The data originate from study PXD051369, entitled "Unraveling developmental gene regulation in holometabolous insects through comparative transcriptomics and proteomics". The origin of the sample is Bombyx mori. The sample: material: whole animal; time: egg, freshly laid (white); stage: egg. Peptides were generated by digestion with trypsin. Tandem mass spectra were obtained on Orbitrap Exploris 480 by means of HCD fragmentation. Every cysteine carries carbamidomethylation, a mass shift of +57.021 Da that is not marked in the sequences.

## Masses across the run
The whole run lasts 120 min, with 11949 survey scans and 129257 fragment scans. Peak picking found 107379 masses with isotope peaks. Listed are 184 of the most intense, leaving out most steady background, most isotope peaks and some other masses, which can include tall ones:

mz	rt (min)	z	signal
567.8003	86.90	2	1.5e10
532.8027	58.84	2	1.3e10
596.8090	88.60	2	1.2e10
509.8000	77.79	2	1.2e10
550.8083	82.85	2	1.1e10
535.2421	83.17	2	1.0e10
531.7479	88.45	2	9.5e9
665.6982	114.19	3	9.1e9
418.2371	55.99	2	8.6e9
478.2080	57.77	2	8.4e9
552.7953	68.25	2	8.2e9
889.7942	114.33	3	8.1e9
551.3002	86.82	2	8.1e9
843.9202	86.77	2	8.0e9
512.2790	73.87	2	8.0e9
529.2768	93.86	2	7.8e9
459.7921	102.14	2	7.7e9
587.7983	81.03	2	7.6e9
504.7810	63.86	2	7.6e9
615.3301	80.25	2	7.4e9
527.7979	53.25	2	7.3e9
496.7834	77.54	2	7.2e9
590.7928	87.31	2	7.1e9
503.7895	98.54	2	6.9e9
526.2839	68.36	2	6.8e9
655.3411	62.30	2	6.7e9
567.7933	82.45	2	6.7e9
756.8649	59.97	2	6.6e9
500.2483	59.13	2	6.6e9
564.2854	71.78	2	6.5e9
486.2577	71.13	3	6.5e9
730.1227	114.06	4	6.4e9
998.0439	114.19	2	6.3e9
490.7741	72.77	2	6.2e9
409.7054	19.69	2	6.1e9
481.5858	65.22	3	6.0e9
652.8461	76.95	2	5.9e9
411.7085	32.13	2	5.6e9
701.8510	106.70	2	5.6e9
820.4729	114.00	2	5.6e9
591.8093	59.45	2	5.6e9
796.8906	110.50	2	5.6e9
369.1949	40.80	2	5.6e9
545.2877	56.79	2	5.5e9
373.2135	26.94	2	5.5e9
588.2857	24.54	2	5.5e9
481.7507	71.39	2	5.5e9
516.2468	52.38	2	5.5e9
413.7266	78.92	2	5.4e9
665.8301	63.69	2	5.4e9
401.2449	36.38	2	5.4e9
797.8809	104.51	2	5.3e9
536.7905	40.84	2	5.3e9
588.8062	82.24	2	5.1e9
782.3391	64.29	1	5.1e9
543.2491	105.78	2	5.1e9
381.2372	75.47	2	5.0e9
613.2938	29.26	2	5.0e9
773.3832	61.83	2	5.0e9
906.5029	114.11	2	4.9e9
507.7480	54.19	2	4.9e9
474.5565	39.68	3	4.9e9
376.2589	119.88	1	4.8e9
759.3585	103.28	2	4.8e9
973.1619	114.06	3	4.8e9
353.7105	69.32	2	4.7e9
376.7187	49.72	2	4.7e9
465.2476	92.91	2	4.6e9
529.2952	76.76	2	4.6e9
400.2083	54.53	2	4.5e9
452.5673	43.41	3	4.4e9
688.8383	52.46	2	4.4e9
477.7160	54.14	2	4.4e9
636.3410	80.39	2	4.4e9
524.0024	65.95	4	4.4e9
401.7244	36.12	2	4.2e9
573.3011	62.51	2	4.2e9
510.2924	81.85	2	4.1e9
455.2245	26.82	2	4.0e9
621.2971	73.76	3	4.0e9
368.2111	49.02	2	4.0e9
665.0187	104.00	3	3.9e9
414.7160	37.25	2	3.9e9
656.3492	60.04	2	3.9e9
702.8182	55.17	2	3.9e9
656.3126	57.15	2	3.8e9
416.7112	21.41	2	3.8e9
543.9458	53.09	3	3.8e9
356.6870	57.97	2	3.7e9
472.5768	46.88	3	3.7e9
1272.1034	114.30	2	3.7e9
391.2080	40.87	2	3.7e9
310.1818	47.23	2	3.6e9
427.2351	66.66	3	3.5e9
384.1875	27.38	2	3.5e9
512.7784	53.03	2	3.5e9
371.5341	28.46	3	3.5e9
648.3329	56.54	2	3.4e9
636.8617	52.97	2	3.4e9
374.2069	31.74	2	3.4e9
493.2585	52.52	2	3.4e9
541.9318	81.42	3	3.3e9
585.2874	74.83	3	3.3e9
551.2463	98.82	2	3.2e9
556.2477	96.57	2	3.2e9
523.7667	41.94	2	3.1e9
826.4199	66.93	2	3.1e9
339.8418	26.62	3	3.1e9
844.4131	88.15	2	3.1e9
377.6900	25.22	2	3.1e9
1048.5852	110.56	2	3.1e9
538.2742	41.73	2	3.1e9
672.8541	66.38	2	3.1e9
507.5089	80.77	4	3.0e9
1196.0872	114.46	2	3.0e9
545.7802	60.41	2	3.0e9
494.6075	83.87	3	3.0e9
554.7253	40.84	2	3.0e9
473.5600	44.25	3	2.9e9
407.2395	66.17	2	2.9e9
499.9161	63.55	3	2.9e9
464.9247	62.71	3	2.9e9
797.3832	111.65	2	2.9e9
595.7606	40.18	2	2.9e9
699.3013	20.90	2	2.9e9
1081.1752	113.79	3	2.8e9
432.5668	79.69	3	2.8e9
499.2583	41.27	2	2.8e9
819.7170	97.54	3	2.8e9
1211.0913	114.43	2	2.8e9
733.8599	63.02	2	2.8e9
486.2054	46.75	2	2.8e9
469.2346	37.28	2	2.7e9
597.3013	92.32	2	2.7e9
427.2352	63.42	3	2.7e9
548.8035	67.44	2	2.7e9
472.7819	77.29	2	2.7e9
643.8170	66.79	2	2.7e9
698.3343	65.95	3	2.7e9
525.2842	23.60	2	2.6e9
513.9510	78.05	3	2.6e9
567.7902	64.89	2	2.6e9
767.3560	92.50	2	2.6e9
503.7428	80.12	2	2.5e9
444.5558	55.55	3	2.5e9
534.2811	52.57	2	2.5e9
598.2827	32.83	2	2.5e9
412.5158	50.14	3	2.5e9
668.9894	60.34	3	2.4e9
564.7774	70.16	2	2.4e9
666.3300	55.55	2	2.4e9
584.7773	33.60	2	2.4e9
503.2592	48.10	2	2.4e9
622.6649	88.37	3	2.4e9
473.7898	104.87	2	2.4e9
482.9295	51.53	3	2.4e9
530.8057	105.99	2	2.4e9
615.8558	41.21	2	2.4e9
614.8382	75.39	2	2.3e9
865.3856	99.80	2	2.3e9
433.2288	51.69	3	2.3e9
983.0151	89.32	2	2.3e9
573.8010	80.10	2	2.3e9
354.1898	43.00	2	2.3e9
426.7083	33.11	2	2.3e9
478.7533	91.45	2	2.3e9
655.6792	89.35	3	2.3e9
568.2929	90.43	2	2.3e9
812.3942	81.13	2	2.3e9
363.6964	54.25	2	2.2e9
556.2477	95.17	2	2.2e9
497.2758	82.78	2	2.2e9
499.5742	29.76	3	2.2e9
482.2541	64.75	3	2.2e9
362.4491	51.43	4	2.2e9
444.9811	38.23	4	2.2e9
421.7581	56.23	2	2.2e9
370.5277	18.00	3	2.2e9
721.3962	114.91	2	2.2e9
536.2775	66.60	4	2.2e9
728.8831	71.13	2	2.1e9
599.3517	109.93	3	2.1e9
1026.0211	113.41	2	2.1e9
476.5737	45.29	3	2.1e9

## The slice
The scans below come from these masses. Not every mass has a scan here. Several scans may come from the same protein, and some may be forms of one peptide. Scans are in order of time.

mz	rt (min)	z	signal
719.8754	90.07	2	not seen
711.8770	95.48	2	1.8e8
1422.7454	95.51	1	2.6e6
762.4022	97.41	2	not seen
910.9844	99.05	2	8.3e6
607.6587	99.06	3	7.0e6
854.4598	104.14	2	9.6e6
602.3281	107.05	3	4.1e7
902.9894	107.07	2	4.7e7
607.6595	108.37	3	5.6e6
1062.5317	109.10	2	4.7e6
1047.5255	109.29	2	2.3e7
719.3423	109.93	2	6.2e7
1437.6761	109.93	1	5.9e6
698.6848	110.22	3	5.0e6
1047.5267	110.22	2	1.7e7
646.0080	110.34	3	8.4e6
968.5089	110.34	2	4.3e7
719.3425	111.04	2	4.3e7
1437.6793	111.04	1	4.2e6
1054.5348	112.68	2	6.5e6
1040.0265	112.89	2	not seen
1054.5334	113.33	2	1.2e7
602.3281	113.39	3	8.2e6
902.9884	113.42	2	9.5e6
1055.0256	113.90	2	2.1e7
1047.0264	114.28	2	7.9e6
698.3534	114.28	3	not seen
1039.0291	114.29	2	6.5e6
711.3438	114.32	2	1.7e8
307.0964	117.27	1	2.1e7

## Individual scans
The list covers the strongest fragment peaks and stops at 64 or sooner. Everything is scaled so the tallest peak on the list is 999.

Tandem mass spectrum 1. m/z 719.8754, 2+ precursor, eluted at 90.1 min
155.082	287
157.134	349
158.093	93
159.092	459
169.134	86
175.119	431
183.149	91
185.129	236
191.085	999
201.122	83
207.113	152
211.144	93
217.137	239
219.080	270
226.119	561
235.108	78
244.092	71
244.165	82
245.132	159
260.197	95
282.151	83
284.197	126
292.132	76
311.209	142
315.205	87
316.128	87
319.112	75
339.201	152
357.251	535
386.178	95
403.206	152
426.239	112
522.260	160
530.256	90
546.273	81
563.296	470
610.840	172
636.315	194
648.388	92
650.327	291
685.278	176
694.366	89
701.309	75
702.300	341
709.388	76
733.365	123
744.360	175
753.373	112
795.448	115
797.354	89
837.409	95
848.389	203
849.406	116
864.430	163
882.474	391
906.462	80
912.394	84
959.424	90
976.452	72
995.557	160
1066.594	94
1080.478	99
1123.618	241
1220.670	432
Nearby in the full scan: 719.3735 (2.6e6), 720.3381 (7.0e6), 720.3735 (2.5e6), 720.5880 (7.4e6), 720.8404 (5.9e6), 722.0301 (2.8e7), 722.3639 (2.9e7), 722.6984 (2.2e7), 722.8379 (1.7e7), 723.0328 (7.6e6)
ID: M(+15.99)APGALSFYQPLK (confidence 0.99)
Interpreted peaks: 191.085 a2; 226.119 int APG; 357.251 y3; 1220.670 y11; 882.474 y7; 155.082 b2-CH4SO; 219.080 b2; 1123.618 y10; 610.840 y11^2; 995.557 y8; 339.201 int QPL; 795.448 y6; 260.197 y2; 1066.594 y9

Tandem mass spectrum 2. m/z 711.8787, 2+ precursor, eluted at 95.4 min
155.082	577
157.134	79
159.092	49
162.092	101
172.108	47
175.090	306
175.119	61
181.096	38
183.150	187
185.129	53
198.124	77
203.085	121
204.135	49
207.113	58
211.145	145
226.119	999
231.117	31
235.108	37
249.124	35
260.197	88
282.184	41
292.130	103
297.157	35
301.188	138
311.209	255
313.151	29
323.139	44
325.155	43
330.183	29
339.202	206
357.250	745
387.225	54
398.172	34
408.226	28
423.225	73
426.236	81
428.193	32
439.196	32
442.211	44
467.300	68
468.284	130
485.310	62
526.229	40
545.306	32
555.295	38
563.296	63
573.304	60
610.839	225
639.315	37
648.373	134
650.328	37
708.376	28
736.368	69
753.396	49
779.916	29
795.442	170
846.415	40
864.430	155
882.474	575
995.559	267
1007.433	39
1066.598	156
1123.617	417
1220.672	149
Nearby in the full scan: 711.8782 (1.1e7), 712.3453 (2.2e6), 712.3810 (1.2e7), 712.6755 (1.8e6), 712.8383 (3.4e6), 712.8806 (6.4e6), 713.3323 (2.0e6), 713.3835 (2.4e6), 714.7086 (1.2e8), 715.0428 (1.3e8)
Relative to scan 1, the neutral mass is about 15.99 Da lighter. Recurring here: that scan's y3, y6, y7, y8, y9, y10, y11 and y11^2. Moved by the same mass: scan 1's b2 to 203.085.
ID: MAPGALSFYQPLK (confidence 0.99)
Interpreted peaks: 226.119 int QP; 357.250 y3; 155.082 int PG; 882.474 y7; 1123.617 y10; 175.090 a2; 995.559 y8; 610.839 y11^2; 339.202 int QPL; 183.150 int PL-CO; 795.442 y6; 1066.598 y9; 1220.672 y11; 211.145 int PL; 648.373 y5; 468.284 y4-NH3; 203.085 b2; 292.130 int YQ; 260.197 y2; 426.236 int PGALS; 157.134 int AL-CO; 198.124 int QP-CO; 467.300 y4-H2O; 485.310 y4; 573.304 int PGALSF; 207.113 int SF-CO; 185.129 int AL; 526.229 int SFYQ; 235.108 int SF; 297.157 int APGA; 398.172 int SFY; 439.196 int FYQ; 428.193 b5

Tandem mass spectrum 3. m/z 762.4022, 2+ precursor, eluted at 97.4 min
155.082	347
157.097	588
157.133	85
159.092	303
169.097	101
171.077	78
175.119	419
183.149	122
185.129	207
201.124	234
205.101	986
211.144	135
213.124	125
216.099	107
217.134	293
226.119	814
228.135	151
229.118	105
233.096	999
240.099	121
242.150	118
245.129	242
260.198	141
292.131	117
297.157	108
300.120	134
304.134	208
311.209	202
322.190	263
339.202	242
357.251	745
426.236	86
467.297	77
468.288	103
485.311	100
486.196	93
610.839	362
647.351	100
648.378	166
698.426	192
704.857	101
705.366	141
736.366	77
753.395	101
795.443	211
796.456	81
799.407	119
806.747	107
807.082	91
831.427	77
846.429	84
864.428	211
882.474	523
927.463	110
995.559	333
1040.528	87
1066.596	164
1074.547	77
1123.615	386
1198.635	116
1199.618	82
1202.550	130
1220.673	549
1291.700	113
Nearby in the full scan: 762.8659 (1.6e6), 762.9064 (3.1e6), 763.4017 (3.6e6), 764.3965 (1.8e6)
Relative to scan 2, the neutral mass is about 101.05 Da heavier. The peaks in common include scan 2's y5, y6, y7, y8, y9, y10, y11 and y11^2. Shifted by that mass: scan 2's b2 to 304.134 (b3 here).
ID: TMAPGALSFYQPLK (confidence 0.99)
Interpreted peaks: 233.096 b2; 205.101 a2; 226.119 int QP; 357.251 y3; 1220.673 y11; 882.474 y7; 1123.615 y10; 610.839 y11^2; 155.082 int PG; 995.559 y8; 339.202 int QPL; 201.124 int LS; 795.443 y6; 304.134 b3; 185.129 int AL; 648.378 y5; 1066.596 y9; 260.198 y2; 211.144 int PL; 183.149 int PL-CO; 242.150 int GAL; 292.131 int YQ; 1291.700 y12; 297.157 int APGA; 468.288 y4-NH3; 169.097 int AP; 753.395 precursor-H2O^2; 485.311 y4; 426.236 int PGALS; 157.133 int AL-CO; 467.297 y4-H2O

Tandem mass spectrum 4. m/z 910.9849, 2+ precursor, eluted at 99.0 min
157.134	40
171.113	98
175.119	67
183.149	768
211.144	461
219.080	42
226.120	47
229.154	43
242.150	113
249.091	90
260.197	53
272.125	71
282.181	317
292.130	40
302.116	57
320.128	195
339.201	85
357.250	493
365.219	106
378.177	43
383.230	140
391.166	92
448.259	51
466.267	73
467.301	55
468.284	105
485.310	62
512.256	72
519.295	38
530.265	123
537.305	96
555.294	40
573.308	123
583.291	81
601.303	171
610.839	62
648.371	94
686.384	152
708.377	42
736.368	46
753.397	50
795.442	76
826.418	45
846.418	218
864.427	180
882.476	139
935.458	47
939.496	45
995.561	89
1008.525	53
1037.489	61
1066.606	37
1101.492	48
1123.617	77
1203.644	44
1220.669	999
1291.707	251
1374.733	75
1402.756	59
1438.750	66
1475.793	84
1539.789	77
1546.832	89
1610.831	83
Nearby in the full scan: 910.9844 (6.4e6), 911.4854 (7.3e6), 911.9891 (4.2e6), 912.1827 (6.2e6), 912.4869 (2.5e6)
Compared with scan 1, this peptide measures about 382.22 Da heavier. The peaks in common include that scan's y2, y3, y6, y7, y8, y10, y11 and y11^2. Shifted by that mass: that scan's b2 to 601.303 (b6 here).
ID: PIATM(+15.99)APGALSFYQPLK (confidence 0.99)
Interpreted peaks: 1220.669 y11; 183.149 a2; 357.250 y3; 211.144 b2; 282.181 b3; 1291.707 y12; 320.128 int ATM(+15.99); 601.303 b6; 383.230 b4; 882.476 y7; 573.308 a6; 530.265 b5; 242.150 int GAL; 365.219 b4-H2O; 468.284 y4-NH3; 537.305 b6-CH4SO; 648.371 y5; 391.166 int ATM(+15.99)A; 249.091 int TM(+15.99); 995.561 y8; 1546.832 y15-CH4SO; 339.201 int QPL; 1475.793 y14-CH4SO; 1610.831 y15; 583.291 b6-H2O; 1123.617 y10; 1539.789 y14; 795.442 y6; 466.267 b5-CH4SO; 512.256 b5-H2O; 1438.750 y13; 485.310 y4; 610.839 y11^2; 302.116 int ATM(+15.99)-H2O; 467.301 y4-H2O; 1008.525 b11-H2O; 260.197 y2; 226.120 int QP; 939.496 b10; 826.418 b9; 1203.644 y11-NH3; 219.080 int M(+15.99)A; 292.130 int YQ

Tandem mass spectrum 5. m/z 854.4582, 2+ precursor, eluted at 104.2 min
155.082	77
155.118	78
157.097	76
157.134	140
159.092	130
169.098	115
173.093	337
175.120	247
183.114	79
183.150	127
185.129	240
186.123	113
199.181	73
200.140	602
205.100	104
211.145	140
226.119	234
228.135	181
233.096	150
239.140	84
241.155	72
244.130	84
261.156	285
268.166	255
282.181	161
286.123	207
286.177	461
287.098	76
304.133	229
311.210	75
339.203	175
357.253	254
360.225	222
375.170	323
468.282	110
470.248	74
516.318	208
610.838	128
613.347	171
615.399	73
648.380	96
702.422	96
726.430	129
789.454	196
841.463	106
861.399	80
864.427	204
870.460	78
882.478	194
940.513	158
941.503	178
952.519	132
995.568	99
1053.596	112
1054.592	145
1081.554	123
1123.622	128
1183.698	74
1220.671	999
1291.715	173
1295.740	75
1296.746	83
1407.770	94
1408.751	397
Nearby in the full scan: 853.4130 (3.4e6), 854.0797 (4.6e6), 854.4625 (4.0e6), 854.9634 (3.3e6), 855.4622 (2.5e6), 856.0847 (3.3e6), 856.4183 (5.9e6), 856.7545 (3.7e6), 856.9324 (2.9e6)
Against scan 3, this peptide measures about 184.11 Da heavier. Recurring here: that scan's y3, y5, y7, y8, y10, y11, y11^2 and y12.
ID: IATMAPGALSFYQPLK (confidence 0.99)
Interpreted peaks: 1220.671 y11; 286.177 b3; 375.170 int ATMA; 268.166 b3-H2O; 357.253 y3; 185.129 b2; 226.119 int APG; 304.133 int ATM; 286.123 int ATM-H2O; 882.478 y7; 339.203 int QPL; 1291.715 y12; 157.134 a2; 610.838 y11^2; 1123.622 y10; 468.282 y4-NH3; 995.568 y8; 648.380 y5; 470.248 b5-H2O

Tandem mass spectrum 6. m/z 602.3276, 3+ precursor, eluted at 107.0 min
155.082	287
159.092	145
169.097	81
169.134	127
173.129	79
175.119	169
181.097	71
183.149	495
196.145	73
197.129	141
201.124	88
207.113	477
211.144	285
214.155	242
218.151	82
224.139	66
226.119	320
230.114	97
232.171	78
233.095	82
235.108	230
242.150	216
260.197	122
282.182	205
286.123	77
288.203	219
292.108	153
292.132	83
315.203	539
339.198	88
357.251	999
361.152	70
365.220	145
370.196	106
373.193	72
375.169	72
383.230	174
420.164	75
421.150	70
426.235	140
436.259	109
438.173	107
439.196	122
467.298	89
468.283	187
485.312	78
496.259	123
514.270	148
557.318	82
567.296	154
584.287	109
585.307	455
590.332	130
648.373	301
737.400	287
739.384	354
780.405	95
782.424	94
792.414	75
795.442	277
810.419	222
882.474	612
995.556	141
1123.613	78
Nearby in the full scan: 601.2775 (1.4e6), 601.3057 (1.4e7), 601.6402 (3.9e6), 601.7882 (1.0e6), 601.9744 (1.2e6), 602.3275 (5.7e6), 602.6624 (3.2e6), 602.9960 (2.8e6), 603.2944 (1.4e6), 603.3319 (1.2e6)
Relative to scan 4, this peptide measures about 15.99 Da lighter. Recurring here: scan 4's y2, y3, y4, y5, y6, y7, y8 and y10. Shifted by that mass: that scan's b5 to 514.270, b6 to 585.307, b9 to 810.419.
ID: PIATMAPGALSFYQPLK (confidence 0.99)
Interpreted peaks: 357.251 y3; 882.474 y7; 183.149 a2; 207.113 int SF-CO; 585.307 b6; 739.384 b8; 226.119 int QP; 648.373 y5; 155.082 int PG; 211.144 b2; 795.442 y6; 235.108 int SF; 810.419 b9; 242.150 int GAL; 282.182 b3; 468.283 y4-NH3; 383.230 b4; 567.296 b6-H2O; 514.270 b5; 365.220 b4-H2O; 995.556 y8; 426.235 int PGALS; 496.259 b5-H2O; 439.196 int FYQ; 260.197 y2; 782.424 a9; 467.298 y4-H2O; 201.124 int LS; 292.132 int YQ; 233.095 int TM; 169.097 int AP; 173.129 int LS-CO; 1123.613 y10; 485.312 y4; 792.414 b9-H2O; 375.169 int ATMA

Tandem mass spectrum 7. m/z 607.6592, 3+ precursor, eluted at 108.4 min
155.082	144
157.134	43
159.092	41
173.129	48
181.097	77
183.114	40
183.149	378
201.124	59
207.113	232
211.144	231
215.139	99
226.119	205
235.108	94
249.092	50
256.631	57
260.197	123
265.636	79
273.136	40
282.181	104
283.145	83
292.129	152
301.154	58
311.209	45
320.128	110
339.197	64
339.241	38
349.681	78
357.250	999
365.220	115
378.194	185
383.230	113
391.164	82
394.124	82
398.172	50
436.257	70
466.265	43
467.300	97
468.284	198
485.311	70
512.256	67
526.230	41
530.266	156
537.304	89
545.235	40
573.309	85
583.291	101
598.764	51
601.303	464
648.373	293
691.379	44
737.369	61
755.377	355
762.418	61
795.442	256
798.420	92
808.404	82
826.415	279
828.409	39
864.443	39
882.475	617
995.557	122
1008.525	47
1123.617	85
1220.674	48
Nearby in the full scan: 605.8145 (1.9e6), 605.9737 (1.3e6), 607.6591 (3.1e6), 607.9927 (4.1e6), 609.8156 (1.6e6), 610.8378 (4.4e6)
The same neutral mass as scan 4, at another charge, but 9 min later. The peaks in common include scan 4's y3, y4, y5, y6, y7, y8, y10 and y11.
ID: PIATM(+15.99)APGALSFYQPLK (confidence 0.99)
Interpreted peaks: 357.250 y3; 882.475 y7; 601.303 b6; 183.149 a2; 755.377 b8; 648.373 y5; 826.415 b9; 795.442 y6; 207.113 int SF-CO; 211.144 b2; 226.119 int QP; 468.284 y4-NH3; 530.266 b5; 292.129 int YQ; 155.082 int PG; 260.197 y2; 995.557 y8; 365.220 b4-H2O; 383.230 b4; 320.128 int ATM(+15.99); 282.181 b3; 583.291 b6-H2O; 467.300 y4-H2O; 235.108 int SF; 798.420 a9; 537.304 b6-CH4SO; 1123.617 y10; 573.309 a6; 808.404 b9-H2O; 391.164 int ATM(+15.99)A; 485.311 y4; 512.256 b5-H2O; 737.369 b8-H2O; 762.418 b9-CH4SO; 201.124 int LS; 398.172 int SFY; 249.092 int TM(+15.99); 173.129 int LS-CO; 1220.674 y11; 1008.525 b11-H2O; 691.379 b8-CH4SO; 466.265 b5-CH4SO; 526.230 int SFYQ; 183.114 int LS-H2O; 339.241 y3-H2O

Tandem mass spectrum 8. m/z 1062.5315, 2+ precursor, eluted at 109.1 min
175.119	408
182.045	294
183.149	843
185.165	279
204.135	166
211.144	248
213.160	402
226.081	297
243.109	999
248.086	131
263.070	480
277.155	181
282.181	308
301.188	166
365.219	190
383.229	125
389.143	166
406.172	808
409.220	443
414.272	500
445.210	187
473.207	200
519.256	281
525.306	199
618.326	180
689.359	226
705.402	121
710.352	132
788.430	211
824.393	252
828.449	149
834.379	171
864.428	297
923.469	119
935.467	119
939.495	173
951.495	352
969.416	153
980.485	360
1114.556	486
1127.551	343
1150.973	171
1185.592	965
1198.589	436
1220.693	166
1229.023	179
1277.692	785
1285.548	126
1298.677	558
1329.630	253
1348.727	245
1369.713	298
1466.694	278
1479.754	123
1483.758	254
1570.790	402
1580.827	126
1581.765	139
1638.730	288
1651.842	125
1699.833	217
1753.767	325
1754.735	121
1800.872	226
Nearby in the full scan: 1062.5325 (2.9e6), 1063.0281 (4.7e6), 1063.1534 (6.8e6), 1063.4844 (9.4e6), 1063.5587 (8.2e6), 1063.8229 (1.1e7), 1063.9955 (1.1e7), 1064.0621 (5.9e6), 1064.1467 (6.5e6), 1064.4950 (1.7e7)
ID: no peptide assigned

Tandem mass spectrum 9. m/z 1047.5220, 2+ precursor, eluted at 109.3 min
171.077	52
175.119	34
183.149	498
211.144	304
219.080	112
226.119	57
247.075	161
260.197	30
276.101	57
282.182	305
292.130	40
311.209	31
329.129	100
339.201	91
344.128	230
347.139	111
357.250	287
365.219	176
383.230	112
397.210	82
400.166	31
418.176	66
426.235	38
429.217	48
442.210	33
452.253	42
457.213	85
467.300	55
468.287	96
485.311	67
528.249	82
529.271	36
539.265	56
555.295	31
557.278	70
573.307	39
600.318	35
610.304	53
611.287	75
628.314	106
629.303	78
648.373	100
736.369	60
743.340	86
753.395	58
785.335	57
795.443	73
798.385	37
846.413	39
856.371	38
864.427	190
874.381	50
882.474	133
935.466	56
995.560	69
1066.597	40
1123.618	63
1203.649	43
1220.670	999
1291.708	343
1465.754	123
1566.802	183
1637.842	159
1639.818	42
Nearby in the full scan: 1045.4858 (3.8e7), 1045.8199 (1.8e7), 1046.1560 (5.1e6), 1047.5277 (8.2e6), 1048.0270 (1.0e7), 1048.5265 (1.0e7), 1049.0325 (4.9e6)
ID: none found

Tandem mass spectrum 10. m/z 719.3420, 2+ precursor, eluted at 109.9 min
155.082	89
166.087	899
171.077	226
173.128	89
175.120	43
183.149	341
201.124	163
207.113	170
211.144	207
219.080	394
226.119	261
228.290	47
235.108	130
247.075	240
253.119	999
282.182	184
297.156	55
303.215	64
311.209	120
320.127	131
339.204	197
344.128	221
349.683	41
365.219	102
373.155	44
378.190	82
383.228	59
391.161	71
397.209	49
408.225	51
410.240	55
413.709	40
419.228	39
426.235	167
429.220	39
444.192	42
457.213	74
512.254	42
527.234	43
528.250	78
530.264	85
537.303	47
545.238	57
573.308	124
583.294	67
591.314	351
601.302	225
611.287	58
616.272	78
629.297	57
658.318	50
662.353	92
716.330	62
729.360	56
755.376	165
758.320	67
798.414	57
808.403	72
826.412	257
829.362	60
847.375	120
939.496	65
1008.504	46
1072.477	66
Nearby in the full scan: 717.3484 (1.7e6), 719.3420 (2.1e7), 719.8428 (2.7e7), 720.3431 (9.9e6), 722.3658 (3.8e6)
ID: DMPIATM(+15.99)APGALSF (confidence 0.99)
Interpreted peaks: 253.119 y2; 166.087 y1; 219.080 a2; 591.314 y6; 183.149 int PI-CO; 226.119 int APG; 247.075 b2; 601.302 a6; 344.128 b3; 211.144 int PI; 339.204 int PGAL; 282.182 int PIA; 426.235 int PGALS; 201.124 int LS; 320.127 int ATM(+15.99); 235.108 y2-H2O; 573.308 y6-H2O; 847.375 b8; 662.353 y7; 173.128 int LS-CO; 155.082 int PG; 530.264 int PIATM(+15.99); 528.250 b5; 457.213 b4; 758.320 b7-H2O; 1072.477 b11; 829.362 b8-H2O; 383.228 int PIAT; 611.287 b6-H2O; 629.297 b6; 297.156 int APGA; 373.155 int M(+15.99)APG; 419.228 y4-H2O; 429.220 a4

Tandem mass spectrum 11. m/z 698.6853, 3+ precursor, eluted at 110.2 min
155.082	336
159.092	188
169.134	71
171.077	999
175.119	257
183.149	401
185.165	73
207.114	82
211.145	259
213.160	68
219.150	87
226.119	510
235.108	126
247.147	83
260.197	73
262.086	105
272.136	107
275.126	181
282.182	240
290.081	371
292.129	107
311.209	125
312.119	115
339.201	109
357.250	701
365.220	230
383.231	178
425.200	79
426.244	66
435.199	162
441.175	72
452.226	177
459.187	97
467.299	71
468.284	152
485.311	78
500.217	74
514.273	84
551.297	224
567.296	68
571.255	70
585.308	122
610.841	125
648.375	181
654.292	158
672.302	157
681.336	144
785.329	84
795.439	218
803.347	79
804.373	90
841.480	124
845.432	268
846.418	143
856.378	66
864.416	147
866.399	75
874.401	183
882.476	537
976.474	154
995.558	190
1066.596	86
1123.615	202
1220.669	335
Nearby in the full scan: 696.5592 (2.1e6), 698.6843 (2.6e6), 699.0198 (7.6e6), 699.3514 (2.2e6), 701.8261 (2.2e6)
Compared with scan 6, this peptide measures about 289.07 Da heavier. The peaks in common include that scan's y2, y3, y4, y5, y6, y7, y8 and y10. Moved by the same mass: that scan's b2 to 500.217 (b4 here), b3 to 571.255 (b5 here), b4 to 672.302 (b6 here), b5 to 803.347 (b7 here).
ID: (+43.01)-DMPIATMAPGALSFYQPLK (confidence 0.85)
Interpreted peaks: 357.250 y3; 882.476 y7; 226.119 int APG; 290.081 b2; 1220.669 y11; 282.182 int PIA; 795.439 y6; 1123.615 y10; 995.558 y8; 648.375 y5; 383.231 int PIAT; 654.292 b6-H2O; 672.302 b6; 468.284 y4-NH3; 610.841 y11^2; 585.308 int PIATMA; 339.201 int QPL; 262.086 a2; 1066.596 y9; 785.329 b7-H2O; 514.273 int PIATM; 803.347 b7; 485.311 y4; 500.217 b4; 260.197 y2; 467.299 y4-H2O; 571.255 b5; 856.378 b8-H2O

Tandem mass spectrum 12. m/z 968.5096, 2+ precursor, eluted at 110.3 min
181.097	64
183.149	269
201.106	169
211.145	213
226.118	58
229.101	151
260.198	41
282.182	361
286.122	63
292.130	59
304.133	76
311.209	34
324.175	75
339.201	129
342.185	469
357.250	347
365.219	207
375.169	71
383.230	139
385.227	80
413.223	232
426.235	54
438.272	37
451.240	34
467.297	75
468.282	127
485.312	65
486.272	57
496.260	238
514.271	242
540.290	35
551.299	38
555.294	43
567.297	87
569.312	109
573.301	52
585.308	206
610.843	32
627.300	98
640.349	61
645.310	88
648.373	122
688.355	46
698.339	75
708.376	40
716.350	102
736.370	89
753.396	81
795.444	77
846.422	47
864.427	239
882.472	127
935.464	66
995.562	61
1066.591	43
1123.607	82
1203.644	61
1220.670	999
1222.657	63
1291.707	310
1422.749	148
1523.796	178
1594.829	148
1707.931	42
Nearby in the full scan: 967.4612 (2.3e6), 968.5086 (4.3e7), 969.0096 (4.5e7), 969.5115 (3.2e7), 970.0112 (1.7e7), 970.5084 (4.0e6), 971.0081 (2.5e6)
Compared with scan 6, this peptide measures about 131.04 Da heavier. Shared peaks include scan 6's y2, y3, y4, y5, y6, y7, y8 and y10. Moved by the same mass: that scan's b2 to 342.185 (b3 here), b3 to 413.223 (b4 here), b4 to 514.271 (b5 here), b5 to 645.310 (b6 here), b6 to 716.350 (b7 here).
ID: MPIATMAPGALSFYQPLK (confidence 0.99)
Interpreted peaks: 1220.670 y11; 342.185 b3; 282.182 int PIA; 357.250 y3; 1291.707 y12; 183.149 int PI-CO; 514.271 b5; 496.260 b5-H2O; 413.223 b4; 211.145 int PI; 585.308 int PIATMA; 1523.796 y14; 201.106 a2; 229.101 b2; 1594.829 y15; 1422.749 y13; 383.230 int PIAT; 339.201 int QPL; 882.472 y7; 468.282 y4-NH3; 648.373 y5; 716.350 b7; 627.300 b6-H2O; 645.310 b6; 1123.607 y10; 753.396 y14-H2O^2; 385.227 a4; 795.444 y6; 304.133 int ATM; 324.175 b3-H2O; 698.339 b7-H2O; 467.297 y4-H2O; 375.169 int ATMA; 485.312 y4; 286.122 int ATM-H2O; 995.562 y8; 1203.644 y11-NH3; 292.130 int YQ; 226.118 int QP; 486.272 a5; 426.235 int PGALS; 573.301 int PGALSF; 688.355 a7; 1066.591 y9; 1707.931 y16; 260.198 y2; 610.843 y11^2

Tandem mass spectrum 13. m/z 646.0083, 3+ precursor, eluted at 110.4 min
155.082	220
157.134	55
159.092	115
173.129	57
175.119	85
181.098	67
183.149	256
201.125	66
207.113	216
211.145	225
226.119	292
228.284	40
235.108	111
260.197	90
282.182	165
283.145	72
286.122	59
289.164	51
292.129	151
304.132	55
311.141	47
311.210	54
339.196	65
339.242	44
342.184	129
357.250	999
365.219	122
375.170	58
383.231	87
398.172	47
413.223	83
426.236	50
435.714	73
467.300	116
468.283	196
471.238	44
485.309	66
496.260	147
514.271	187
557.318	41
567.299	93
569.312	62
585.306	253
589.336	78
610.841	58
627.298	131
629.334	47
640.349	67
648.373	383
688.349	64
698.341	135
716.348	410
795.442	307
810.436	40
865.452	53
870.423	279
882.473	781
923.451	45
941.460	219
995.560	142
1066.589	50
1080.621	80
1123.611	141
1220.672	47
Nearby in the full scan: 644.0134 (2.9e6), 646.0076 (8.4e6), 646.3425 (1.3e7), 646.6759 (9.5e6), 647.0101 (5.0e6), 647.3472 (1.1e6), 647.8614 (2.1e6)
The same neutral mass as scan 12, at another charge and at about the same time. The peaks in common include scan 12's y5, y6, y7, y8, y9, y10, y11 and y11^2.
ID: MPIATMAPGALSFYQPLK (confidence 0.95)
Interpreted peaks: 357.250 y3; 882.473 y7; 716.348 b7; 648.373 y5; 795.442 y6; 226.119 int QP; 870.423 b9; 183.149 int PI-CO; 585.306 int PIATMA; 211.145 int PI; 155.082 int PG; 941.460 b10; 207.113 int SF-CO; 468.283 y4-NH3; 514.271 b5; 282.182 int PIA; 292.129 int YQ; 496.260 b5-H2O; 995.560 y8; 1123.611 y10; 698.341 b7-H2O; 627.298 b6-H2O; 342.184 b3; 467.300 y4-H2O; 235.108 int SF; 260.197 y2; 383.231 int PIAT; 413.223 b4; 283.145 int FY-CO; 201.125 int LS; 485.309 y4; 688.349 a7; 286.122 int ATM-H2O; 610.841 y11^2; 375.170 int ATMA; 173.129 int LS-CO; 304.132 int ATM; 865.452 y7-NH3; 426.236 int PGALS; 1066.589 y9; 311.141 int FY; 398.172 int SFY; 1220.672 y11; 923.451 b10-H2O; 339.242 y3-H2O

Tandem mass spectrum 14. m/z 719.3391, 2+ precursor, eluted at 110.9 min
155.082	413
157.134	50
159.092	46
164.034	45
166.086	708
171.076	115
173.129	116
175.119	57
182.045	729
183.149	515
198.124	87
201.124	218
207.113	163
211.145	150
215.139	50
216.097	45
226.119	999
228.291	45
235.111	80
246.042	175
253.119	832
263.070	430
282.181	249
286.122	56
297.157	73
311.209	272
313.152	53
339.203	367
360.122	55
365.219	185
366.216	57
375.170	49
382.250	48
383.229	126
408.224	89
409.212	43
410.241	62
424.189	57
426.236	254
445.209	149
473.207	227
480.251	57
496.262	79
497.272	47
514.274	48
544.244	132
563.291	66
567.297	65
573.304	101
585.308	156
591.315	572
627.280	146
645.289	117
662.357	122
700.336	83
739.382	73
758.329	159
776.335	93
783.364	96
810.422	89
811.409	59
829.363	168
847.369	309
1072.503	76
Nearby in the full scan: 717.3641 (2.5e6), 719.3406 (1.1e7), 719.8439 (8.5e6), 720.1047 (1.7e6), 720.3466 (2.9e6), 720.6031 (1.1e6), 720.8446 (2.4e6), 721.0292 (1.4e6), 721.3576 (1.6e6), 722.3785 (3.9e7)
Same precursor as scan 10. A modification may sit on another residue here, which would move the fragments between the two sites. The peaks in common include scan 10's b8, y1, y2, y6 and y7.
ID: DM(+15.99)PIATMAPGALSF (confidence 0.99)
Interpreted peaks: 226.119 int APG; 253.119 y2; 166.086 y1; 591.315 y6; 263.070 b2; 339.203 int PGAL; 847.369 b8; 426.236 int PGALS; 282.181 int PIA; 473.207 b4; 829.363 b8-H2O; 758.329 b7-H2O; 585.308 int PIATMA; 445.209 a4; 627.280 b6-H2O; 544.244 b5; 383.229 int PIAT; 662.357 y7; 645.289 b6; 573.304 y6-H2O; 776.335 b7; 297.157 int APGA; 360.122 b3; 375.170 int ATMA; 514.274 int PIATM

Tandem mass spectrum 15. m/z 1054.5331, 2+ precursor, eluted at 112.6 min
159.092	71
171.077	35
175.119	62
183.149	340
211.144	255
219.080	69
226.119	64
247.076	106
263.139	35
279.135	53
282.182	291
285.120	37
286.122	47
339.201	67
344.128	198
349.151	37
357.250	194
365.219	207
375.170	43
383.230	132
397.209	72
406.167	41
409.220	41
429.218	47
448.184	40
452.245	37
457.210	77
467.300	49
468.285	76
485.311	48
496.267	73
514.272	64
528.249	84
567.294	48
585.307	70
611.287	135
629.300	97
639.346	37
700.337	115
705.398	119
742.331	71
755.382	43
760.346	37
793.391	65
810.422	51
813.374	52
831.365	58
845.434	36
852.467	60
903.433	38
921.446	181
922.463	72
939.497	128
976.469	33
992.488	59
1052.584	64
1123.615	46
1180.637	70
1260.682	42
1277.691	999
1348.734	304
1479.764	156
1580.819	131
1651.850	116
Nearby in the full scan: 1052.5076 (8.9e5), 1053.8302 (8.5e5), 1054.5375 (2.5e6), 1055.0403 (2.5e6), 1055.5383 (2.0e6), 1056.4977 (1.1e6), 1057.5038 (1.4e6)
ID: no confident match

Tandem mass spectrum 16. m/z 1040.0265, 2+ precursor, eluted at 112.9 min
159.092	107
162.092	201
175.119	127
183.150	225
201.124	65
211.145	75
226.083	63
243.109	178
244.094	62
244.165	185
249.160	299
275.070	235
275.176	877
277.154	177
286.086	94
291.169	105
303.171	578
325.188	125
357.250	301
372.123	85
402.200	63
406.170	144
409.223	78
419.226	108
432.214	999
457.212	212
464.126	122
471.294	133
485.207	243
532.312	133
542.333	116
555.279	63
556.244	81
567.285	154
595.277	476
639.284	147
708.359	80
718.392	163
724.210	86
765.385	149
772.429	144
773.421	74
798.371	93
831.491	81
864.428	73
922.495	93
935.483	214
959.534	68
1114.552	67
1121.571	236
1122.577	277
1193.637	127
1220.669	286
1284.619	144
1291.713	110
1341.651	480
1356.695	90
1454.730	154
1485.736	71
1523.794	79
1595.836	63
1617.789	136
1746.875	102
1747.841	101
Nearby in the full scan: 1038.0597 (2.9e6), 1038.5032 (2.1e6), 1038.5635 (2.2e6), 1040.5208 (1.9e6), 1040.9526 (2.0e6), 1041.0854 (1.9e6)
ID: (+27.99)-DMPIATMAPGALSFYQPLK (confidence 0.40)
Interpreted peaks: 357.250 y3; 1220.669 y11; 485.207 b4; 275.070 b2; 457.212 a4; 639.284 b6-H2O; 1291.713 y12; 372.123 b3; 556.244 b5; 1523.794 y14

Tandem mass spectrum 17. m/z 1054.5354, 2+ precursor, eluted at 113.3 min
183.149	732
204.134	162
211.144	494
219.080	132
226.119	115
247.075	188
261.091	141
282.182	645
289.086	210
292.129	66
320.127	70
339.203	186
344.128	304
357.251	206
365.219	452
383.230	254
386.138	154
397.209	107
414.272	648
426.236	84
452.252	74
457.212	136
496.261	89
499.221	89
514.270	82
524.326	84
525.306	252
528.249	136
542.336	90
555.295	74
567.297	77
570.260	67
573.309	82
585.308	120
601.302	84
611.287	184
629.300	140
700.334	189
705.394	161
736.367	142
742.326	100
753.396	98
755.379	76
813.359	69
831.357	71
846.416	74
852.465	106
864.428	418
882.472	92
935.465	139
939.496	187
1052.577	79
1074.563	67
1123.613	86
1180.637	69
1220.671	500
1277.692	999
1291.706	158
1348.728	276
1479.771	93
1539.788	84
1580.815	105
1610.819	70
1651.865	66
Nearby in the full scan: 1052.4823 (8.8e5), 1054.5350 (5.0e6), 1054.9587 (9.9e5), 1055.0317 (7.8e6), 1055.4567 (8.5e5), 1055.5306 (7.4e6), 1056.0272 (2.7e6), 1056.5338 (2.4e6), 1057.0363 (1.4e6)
ID: none found

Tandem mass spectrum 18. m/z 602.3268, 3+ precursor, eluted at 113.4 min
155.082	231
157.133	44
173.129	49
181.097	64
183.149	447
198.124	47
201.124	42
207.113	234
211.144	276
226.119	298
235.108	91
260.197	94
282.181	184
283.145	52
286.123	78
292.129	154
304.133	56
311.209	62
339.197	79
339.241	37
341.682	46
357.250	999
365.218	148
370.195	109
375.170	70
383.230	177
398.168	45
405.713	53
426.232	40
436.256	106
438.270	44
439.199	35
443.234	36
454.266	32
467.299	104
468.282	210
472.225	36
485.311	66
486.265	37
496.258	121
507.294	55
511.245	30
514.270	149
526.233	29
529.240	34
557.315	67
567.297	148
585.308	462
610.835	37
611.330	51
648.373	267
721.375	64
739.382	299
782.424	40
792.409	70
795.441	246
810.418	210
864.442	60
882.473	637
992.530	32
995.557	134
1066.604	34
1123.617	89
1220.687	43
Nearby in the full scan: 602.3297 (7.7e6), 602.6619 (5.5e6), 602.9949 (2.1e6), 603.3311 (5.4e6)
The same precursor as scan 6, but 6 min later. Shared peaks include scan 6's y2, y3, y4, y5, y6, y7, y8 and y10.
ID: PIATMAPGALSFYQPLK (confidence 0.99)
Interpreted peaks: 357.250 y3; 882.473 y7; 585.308 b6; 183.149 a2; 739.382 b8; 226.119 int QP; 211.144 b2; 648.373 y5; 795.441 y6; 207.113 int SF-CO; 155.082 int PG; 810.418 b9; 468.282 y4-NH3; 282.181 b3; 383.230 b4; 292.129 int YQ; 514.270 b5; 567.297 b6-H2O; 365.218 b4-H2O; 995.557 y8; 496.258 b5-H2O; 467.299 y4-H2O; 260.197 y2; 235.108 int SF; 1123.617 y10; 286.123 int ATM-H2O; 375.170 int ATMA; 792.409 b9-H2O; 557.315 a6; 485.311 y4; 721.375 b8-H2O; 304.133 int ATM; 173.129 int LS-CO; 198.124 int QP-CO; 201.124 int LS; 782.424 a9; 426.232 int PGALS; 339.241 y3-H2O; 610.835 y11^2; 439.199 int FYQ; 1066.604 y9; 992.530 b11-H2O; 526.233 int SFYQ

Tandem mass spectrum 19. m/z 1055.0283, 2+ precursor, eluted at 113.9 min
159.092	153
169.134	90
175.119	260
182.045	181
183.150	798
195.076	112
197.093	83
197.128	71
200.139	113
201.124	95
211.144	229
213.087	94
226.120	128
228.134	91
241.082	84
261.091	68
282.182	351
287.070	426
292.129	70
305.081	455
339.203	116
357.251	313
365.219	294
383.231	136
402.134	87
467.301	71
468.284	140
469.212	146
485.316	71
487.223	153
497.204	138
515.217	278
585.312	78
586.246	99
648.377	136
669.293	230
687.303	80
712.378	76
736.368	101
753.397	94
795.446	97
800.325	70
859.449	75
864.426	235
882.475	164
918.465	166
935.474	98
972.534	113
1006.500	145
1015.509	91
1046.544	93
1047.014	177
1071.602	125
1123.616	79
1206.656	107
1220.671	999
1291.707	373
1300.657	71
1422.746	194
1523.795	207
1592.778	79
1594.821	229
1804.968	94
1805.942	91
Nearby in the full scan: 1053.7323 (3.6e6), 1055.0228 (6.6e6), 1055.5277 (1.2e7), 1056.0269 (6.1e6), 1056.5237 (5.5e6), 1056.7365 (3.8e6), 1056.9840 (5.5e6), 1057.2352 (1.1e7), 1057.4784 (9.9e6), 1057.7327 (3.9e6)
Against scan 7, this peptide measures about 288.09 Da heavier. Recurring here: scan 7's y3, y5, y6, y7, y10 and y11.
ID: (+42.01)-DM(+15.99)PIATMAPGALSFYQPLK (confidence 0.75)
Interpreted peaks: 1220.671 y11; 183.150 int PI-CO; 305.081 b2; 287.070 b2-H2O; 1291.707 y12; 282.182 int PIA; 357.251 y3; 515.217 b4; 669.293 b6-H2O; 1594.821 y15; 211.144 int PI; 1523.795 y14; 1422.746 y13; 882.475 y7; 487.223 a4; 468.284 y4-NH3; 497.204 b4-H2O; 383.231 int PIAT; 648.377 y5; 226.120 int QP; 339.203 int QPL; 795.446 y6; 201.124 int LS; 1804.968 y17; 753.397 y14-H2O^2; 402.134 b3; 241.082 b2-CH4SO; 687.303 b6; 1123.616 y10; 585.312 int PIATMA; 467.301 y4-H2O; 292.129 int YQ

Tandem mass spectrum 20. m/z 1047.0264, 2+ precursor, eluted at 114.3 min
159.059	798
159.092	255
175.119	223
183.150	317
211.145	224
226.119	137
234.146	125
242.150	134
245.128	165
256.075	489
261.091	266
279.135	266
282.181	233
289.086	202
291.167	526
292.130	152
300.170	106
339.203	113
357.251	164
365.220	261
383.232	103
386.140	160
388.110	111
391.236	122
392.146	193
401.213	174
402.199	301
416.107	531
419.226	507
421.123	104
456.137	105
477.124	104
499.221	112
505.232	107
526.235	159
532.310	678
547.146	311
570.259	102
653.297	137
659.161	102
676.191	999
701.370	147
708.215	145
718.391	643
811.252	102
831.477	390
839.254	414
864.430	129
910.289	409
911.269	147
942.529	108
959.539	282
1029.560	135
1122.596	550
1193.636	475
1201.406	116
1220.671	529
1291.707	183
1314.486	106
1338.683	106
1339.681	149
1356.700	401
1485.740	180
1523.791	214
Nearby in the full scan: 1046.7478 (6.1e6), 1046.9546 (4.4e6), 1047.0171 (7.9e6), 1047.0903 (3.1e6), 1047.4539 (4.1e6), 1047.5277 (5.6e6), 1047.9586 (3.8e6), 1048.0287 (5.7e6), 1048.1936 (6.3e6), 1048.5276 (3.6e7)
ID: (+42.01)-DMPIATMAPGALSFYQPLK (confidence 0.35)
Interpreted peaks: 1220.671 y11; 261.091 a2; 1523.791 y14; 289.086 b2; 1291.707 y12; 357.251 y3; 386.140 b3; 653.297 b6-H2O; 499.221 b4; 570.259 b5

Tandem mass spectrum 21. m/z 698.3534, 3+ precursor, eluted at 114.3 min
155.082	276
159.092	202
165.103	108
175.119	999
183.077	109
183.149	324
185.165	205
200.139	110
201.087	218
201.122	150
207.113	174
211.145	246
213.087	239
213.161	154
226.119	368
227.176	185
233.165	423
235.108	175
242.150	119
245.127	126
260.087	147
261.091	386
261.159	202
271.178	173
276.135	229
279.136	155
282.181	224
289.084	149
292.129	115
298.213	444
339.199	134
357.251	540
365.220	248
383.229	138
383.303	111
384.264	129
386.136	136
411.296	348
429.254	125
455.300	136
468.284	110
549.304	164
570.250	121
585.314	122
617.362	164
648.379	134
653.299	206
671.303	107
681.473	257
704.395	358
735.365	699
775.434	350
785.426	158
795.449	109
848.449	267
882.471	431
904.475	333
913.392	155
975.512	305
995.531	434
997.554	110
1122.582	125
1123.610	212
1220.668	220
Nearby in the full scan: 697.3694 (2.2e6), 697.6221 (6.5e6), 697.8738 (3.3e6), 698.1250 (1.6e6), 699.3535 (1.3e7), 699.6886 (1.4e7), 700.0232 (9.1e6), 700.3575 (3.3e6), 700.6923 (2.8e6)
Relative to scan 11, this peptide measures about 1.00 Da lighter. Shared peaks include scan 11's y3, y5, y6, y7, y10 and y11. Moved by the same mass: scan 11's b2 to 289.084, b5 to 570.250, b6 to 671.303.
ID: (+42.01)-DMPIATMAPGALSFYQPLK (confidence 0.90)
Interpreted peaks: 357.251 y3; 882.471 y7; 261.091 a2; 1220.668 y11; 1123.610 y10; 653.299 b6-H2O; 289.084 b2; 386.136 b3; 648.379 y5; 570.250 b5; 468.284 y4-NH3; 795.449 y6; 671.303 b6

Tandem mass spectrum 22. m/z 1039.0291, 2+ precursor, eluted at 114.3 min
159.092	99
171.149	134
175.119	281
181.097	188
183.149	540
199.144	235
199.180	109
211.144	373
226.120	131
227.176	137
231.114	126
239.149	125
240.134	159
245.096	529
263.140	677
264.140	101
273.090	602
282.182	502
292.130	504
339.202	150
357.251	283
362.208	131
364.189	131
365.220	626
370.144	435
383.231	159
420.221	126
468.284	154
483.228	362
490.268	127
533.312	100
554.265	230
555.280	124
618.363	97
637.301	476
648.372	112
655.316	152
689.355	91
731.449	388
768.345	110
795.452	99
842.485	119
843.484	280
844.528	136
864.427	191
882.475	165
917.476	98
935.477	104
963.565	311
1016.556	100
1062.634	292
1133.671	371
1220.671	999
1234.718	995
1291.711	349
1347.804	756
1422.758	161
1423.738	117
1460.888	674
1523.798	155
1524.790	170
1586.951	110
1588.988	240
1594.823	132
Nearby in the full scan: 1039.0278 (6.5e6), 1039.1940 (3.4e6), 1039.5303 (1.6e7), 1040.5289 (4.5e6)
Compared with scan 21, this peptide measures about 15.99 Da lighter. Shared peaks include that scan's y3, y5, y6, y7 and y11. Moved by the same mass: scan 21's b2 to 273.090, b3 to 370.144, b5 to 554.265, b6 to 655.316.
ID: (+26.02)-DMPIATMAPGALSFYQPLK (confidence 0.90)
Interpreted peaks: 1220.671 y11; 273.090 b2; 245.096 a2; 282.182 int PIA; 637.301 b6-H2O; 370.144 b3; 483.228 b4; 1291.711 y12; 357.251 y3; 554.265 b5; 1524.790 y14 M+1; 882.475 y7; 1422.758 y13; 383.231 int PIAT; 1523.798 y14; 468.284 y4-NH3; 655.316 b6; 339.202 int QPL; 1594.823 y15; 226.120 int APG; 648.372 y5; 768.345 b7-H2O; 795.452 y6

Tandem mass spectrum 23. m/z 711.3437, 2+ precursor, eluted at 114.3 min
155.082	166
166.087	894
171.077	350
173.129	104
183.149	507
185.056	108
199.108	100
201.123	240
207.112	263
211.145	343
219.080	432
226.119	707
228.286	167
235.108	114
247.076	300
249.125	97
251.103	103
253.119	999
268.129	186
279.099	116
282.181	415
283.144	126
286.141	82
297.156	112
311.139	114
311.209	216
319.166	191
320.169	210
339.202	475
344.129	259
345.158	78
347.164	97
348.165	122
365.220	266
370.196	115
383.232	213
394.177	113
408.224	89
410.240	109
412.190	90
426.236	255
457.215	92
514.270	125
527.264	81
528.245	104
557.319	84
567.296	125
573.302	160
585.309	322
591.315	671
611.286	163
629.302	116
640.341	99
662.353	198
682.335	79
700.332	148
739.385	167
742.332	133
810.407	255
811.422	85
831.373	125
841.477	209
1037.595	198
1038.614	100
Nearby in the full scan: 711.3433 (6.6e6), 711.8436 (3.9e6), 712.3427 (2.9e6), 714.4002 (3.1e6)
Compared with scan 14, this peptide measures about 15.99 Da lighter. Recurring here: that scan's y1, y2, y6 and y7. Shifted by that mass: scan 14's b2 to 247.076, b3 to 344.129, b4 to 457.215, b5 to 528.245, b6 to 629.302.
ID: DMPIATMAPGALSF (confidence 0.99)
Interpreted peaks: 253.119 y2; 166.087 y1; 226.119 int APG; 591.315 y6; 339.202 int PGAL; 219.080 a2; 282.181 int PIA; 585.309 int PIATMA; 247.076 b2; 344.129 b3; 426.236 int PGALS; 383.232 int PIAT; 662.353 y7; 611.286 b6-H2O; 573.302 y6-H2O; 742.332 b7-H2O; 831.373 b8; 514.270 int PIATM; 629.302 b6; 235.108 y2-H2O; 297.156 int APGA; 528.245 b5; 457.215 b4

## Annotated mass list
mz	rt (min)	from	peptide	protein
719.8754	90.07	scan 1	M(+15.99)APGALSFYQPLK	VG
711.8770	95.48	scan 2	MAPGALSFYQPLK	VG
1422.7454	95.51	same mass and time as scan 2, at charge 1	MAPGALSFYQPLK	VG
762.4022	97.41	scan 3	TMAPGALSFYQPLK	VG
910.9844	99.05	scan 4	PIATM(+15.99)APGALSFYQPLK	VG
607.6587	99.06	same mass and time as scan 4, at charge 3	PIATM(+15.99)APGALSFYQPLK	VG
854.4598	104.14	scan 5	IATMAPGALSFYQPLK	VG
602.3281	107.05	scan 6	PIATMAPGALSFYQPLK	VG
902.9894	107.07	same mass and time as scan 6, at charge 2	PIATMAPGALSFYQPLK	VG
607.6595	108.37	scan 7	PIATM(+15.99)APGALSFYQPLK	VG
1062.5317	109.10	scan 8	no label	-
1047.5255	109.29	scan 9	no label	-
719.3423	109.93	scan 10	DMPIATM(+15.99)APGALSF	VG
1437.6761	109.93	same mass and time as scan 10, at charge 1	DMPIATM(+15.99)APGALSF	VG
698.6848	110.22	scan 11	(+43.01)-DMPIATMAPGALSFYQPLK	VG
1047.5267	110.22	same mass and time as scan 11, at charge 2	(+43.01)-DMPIATMAPGALSFYQPLK	VG
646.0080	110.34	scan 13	MPIATMAPGALSFYQPLK	VG
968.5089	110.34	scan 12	MPIATMAPGALSFYQPLK	VG
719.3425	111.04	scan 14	DM(+15.99)PIATMAPGALSF	VG
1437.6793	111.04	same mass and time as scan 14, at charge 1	DM(+15.99)PIATMAPGALSF	VG
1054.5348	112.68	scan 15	no label	-
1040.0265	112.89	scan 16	(+27.99)-DMPIATMAPGALSFYQPLK (only a guess)	VG, if the peptide is right
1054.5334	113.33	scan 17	no label	-
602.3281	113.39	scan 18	PIATMAPGALSFYQPLK	VG
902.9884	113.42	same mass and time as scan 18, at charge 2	PIATMAPGALSFYQPLK	VG
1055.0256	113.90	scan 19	(+42.01)-DM(+15.99)PIATMAPGALSFYQPLK (uncertain)	VG, if the peptide is right
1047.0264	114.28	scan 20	(+42.01)-DMPIATMAPGALSFYQPLK (only a guess)	VG, if the peptide is right
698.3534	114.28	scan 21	(+42.01)-DMPIATMAPGALSFYQPLK	VG
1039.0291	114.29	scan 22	(+26.02)-DMPIATMAPGALSFYQPLK	VG
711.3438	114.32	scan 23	DMPIATMAPGALSF	VG
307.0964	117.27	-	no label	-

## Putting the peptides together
- Scans 1, 2, 3, 4, 5, 6, 7, 10, 11, 12, 13, 14, 18, 21, 22 and 23: 7 peptides of Vitellogenin (VG, Q27309). These scans cover residues 1415-1433 of its 1782 residues. Scans 16, 19 and 20 may belong here too.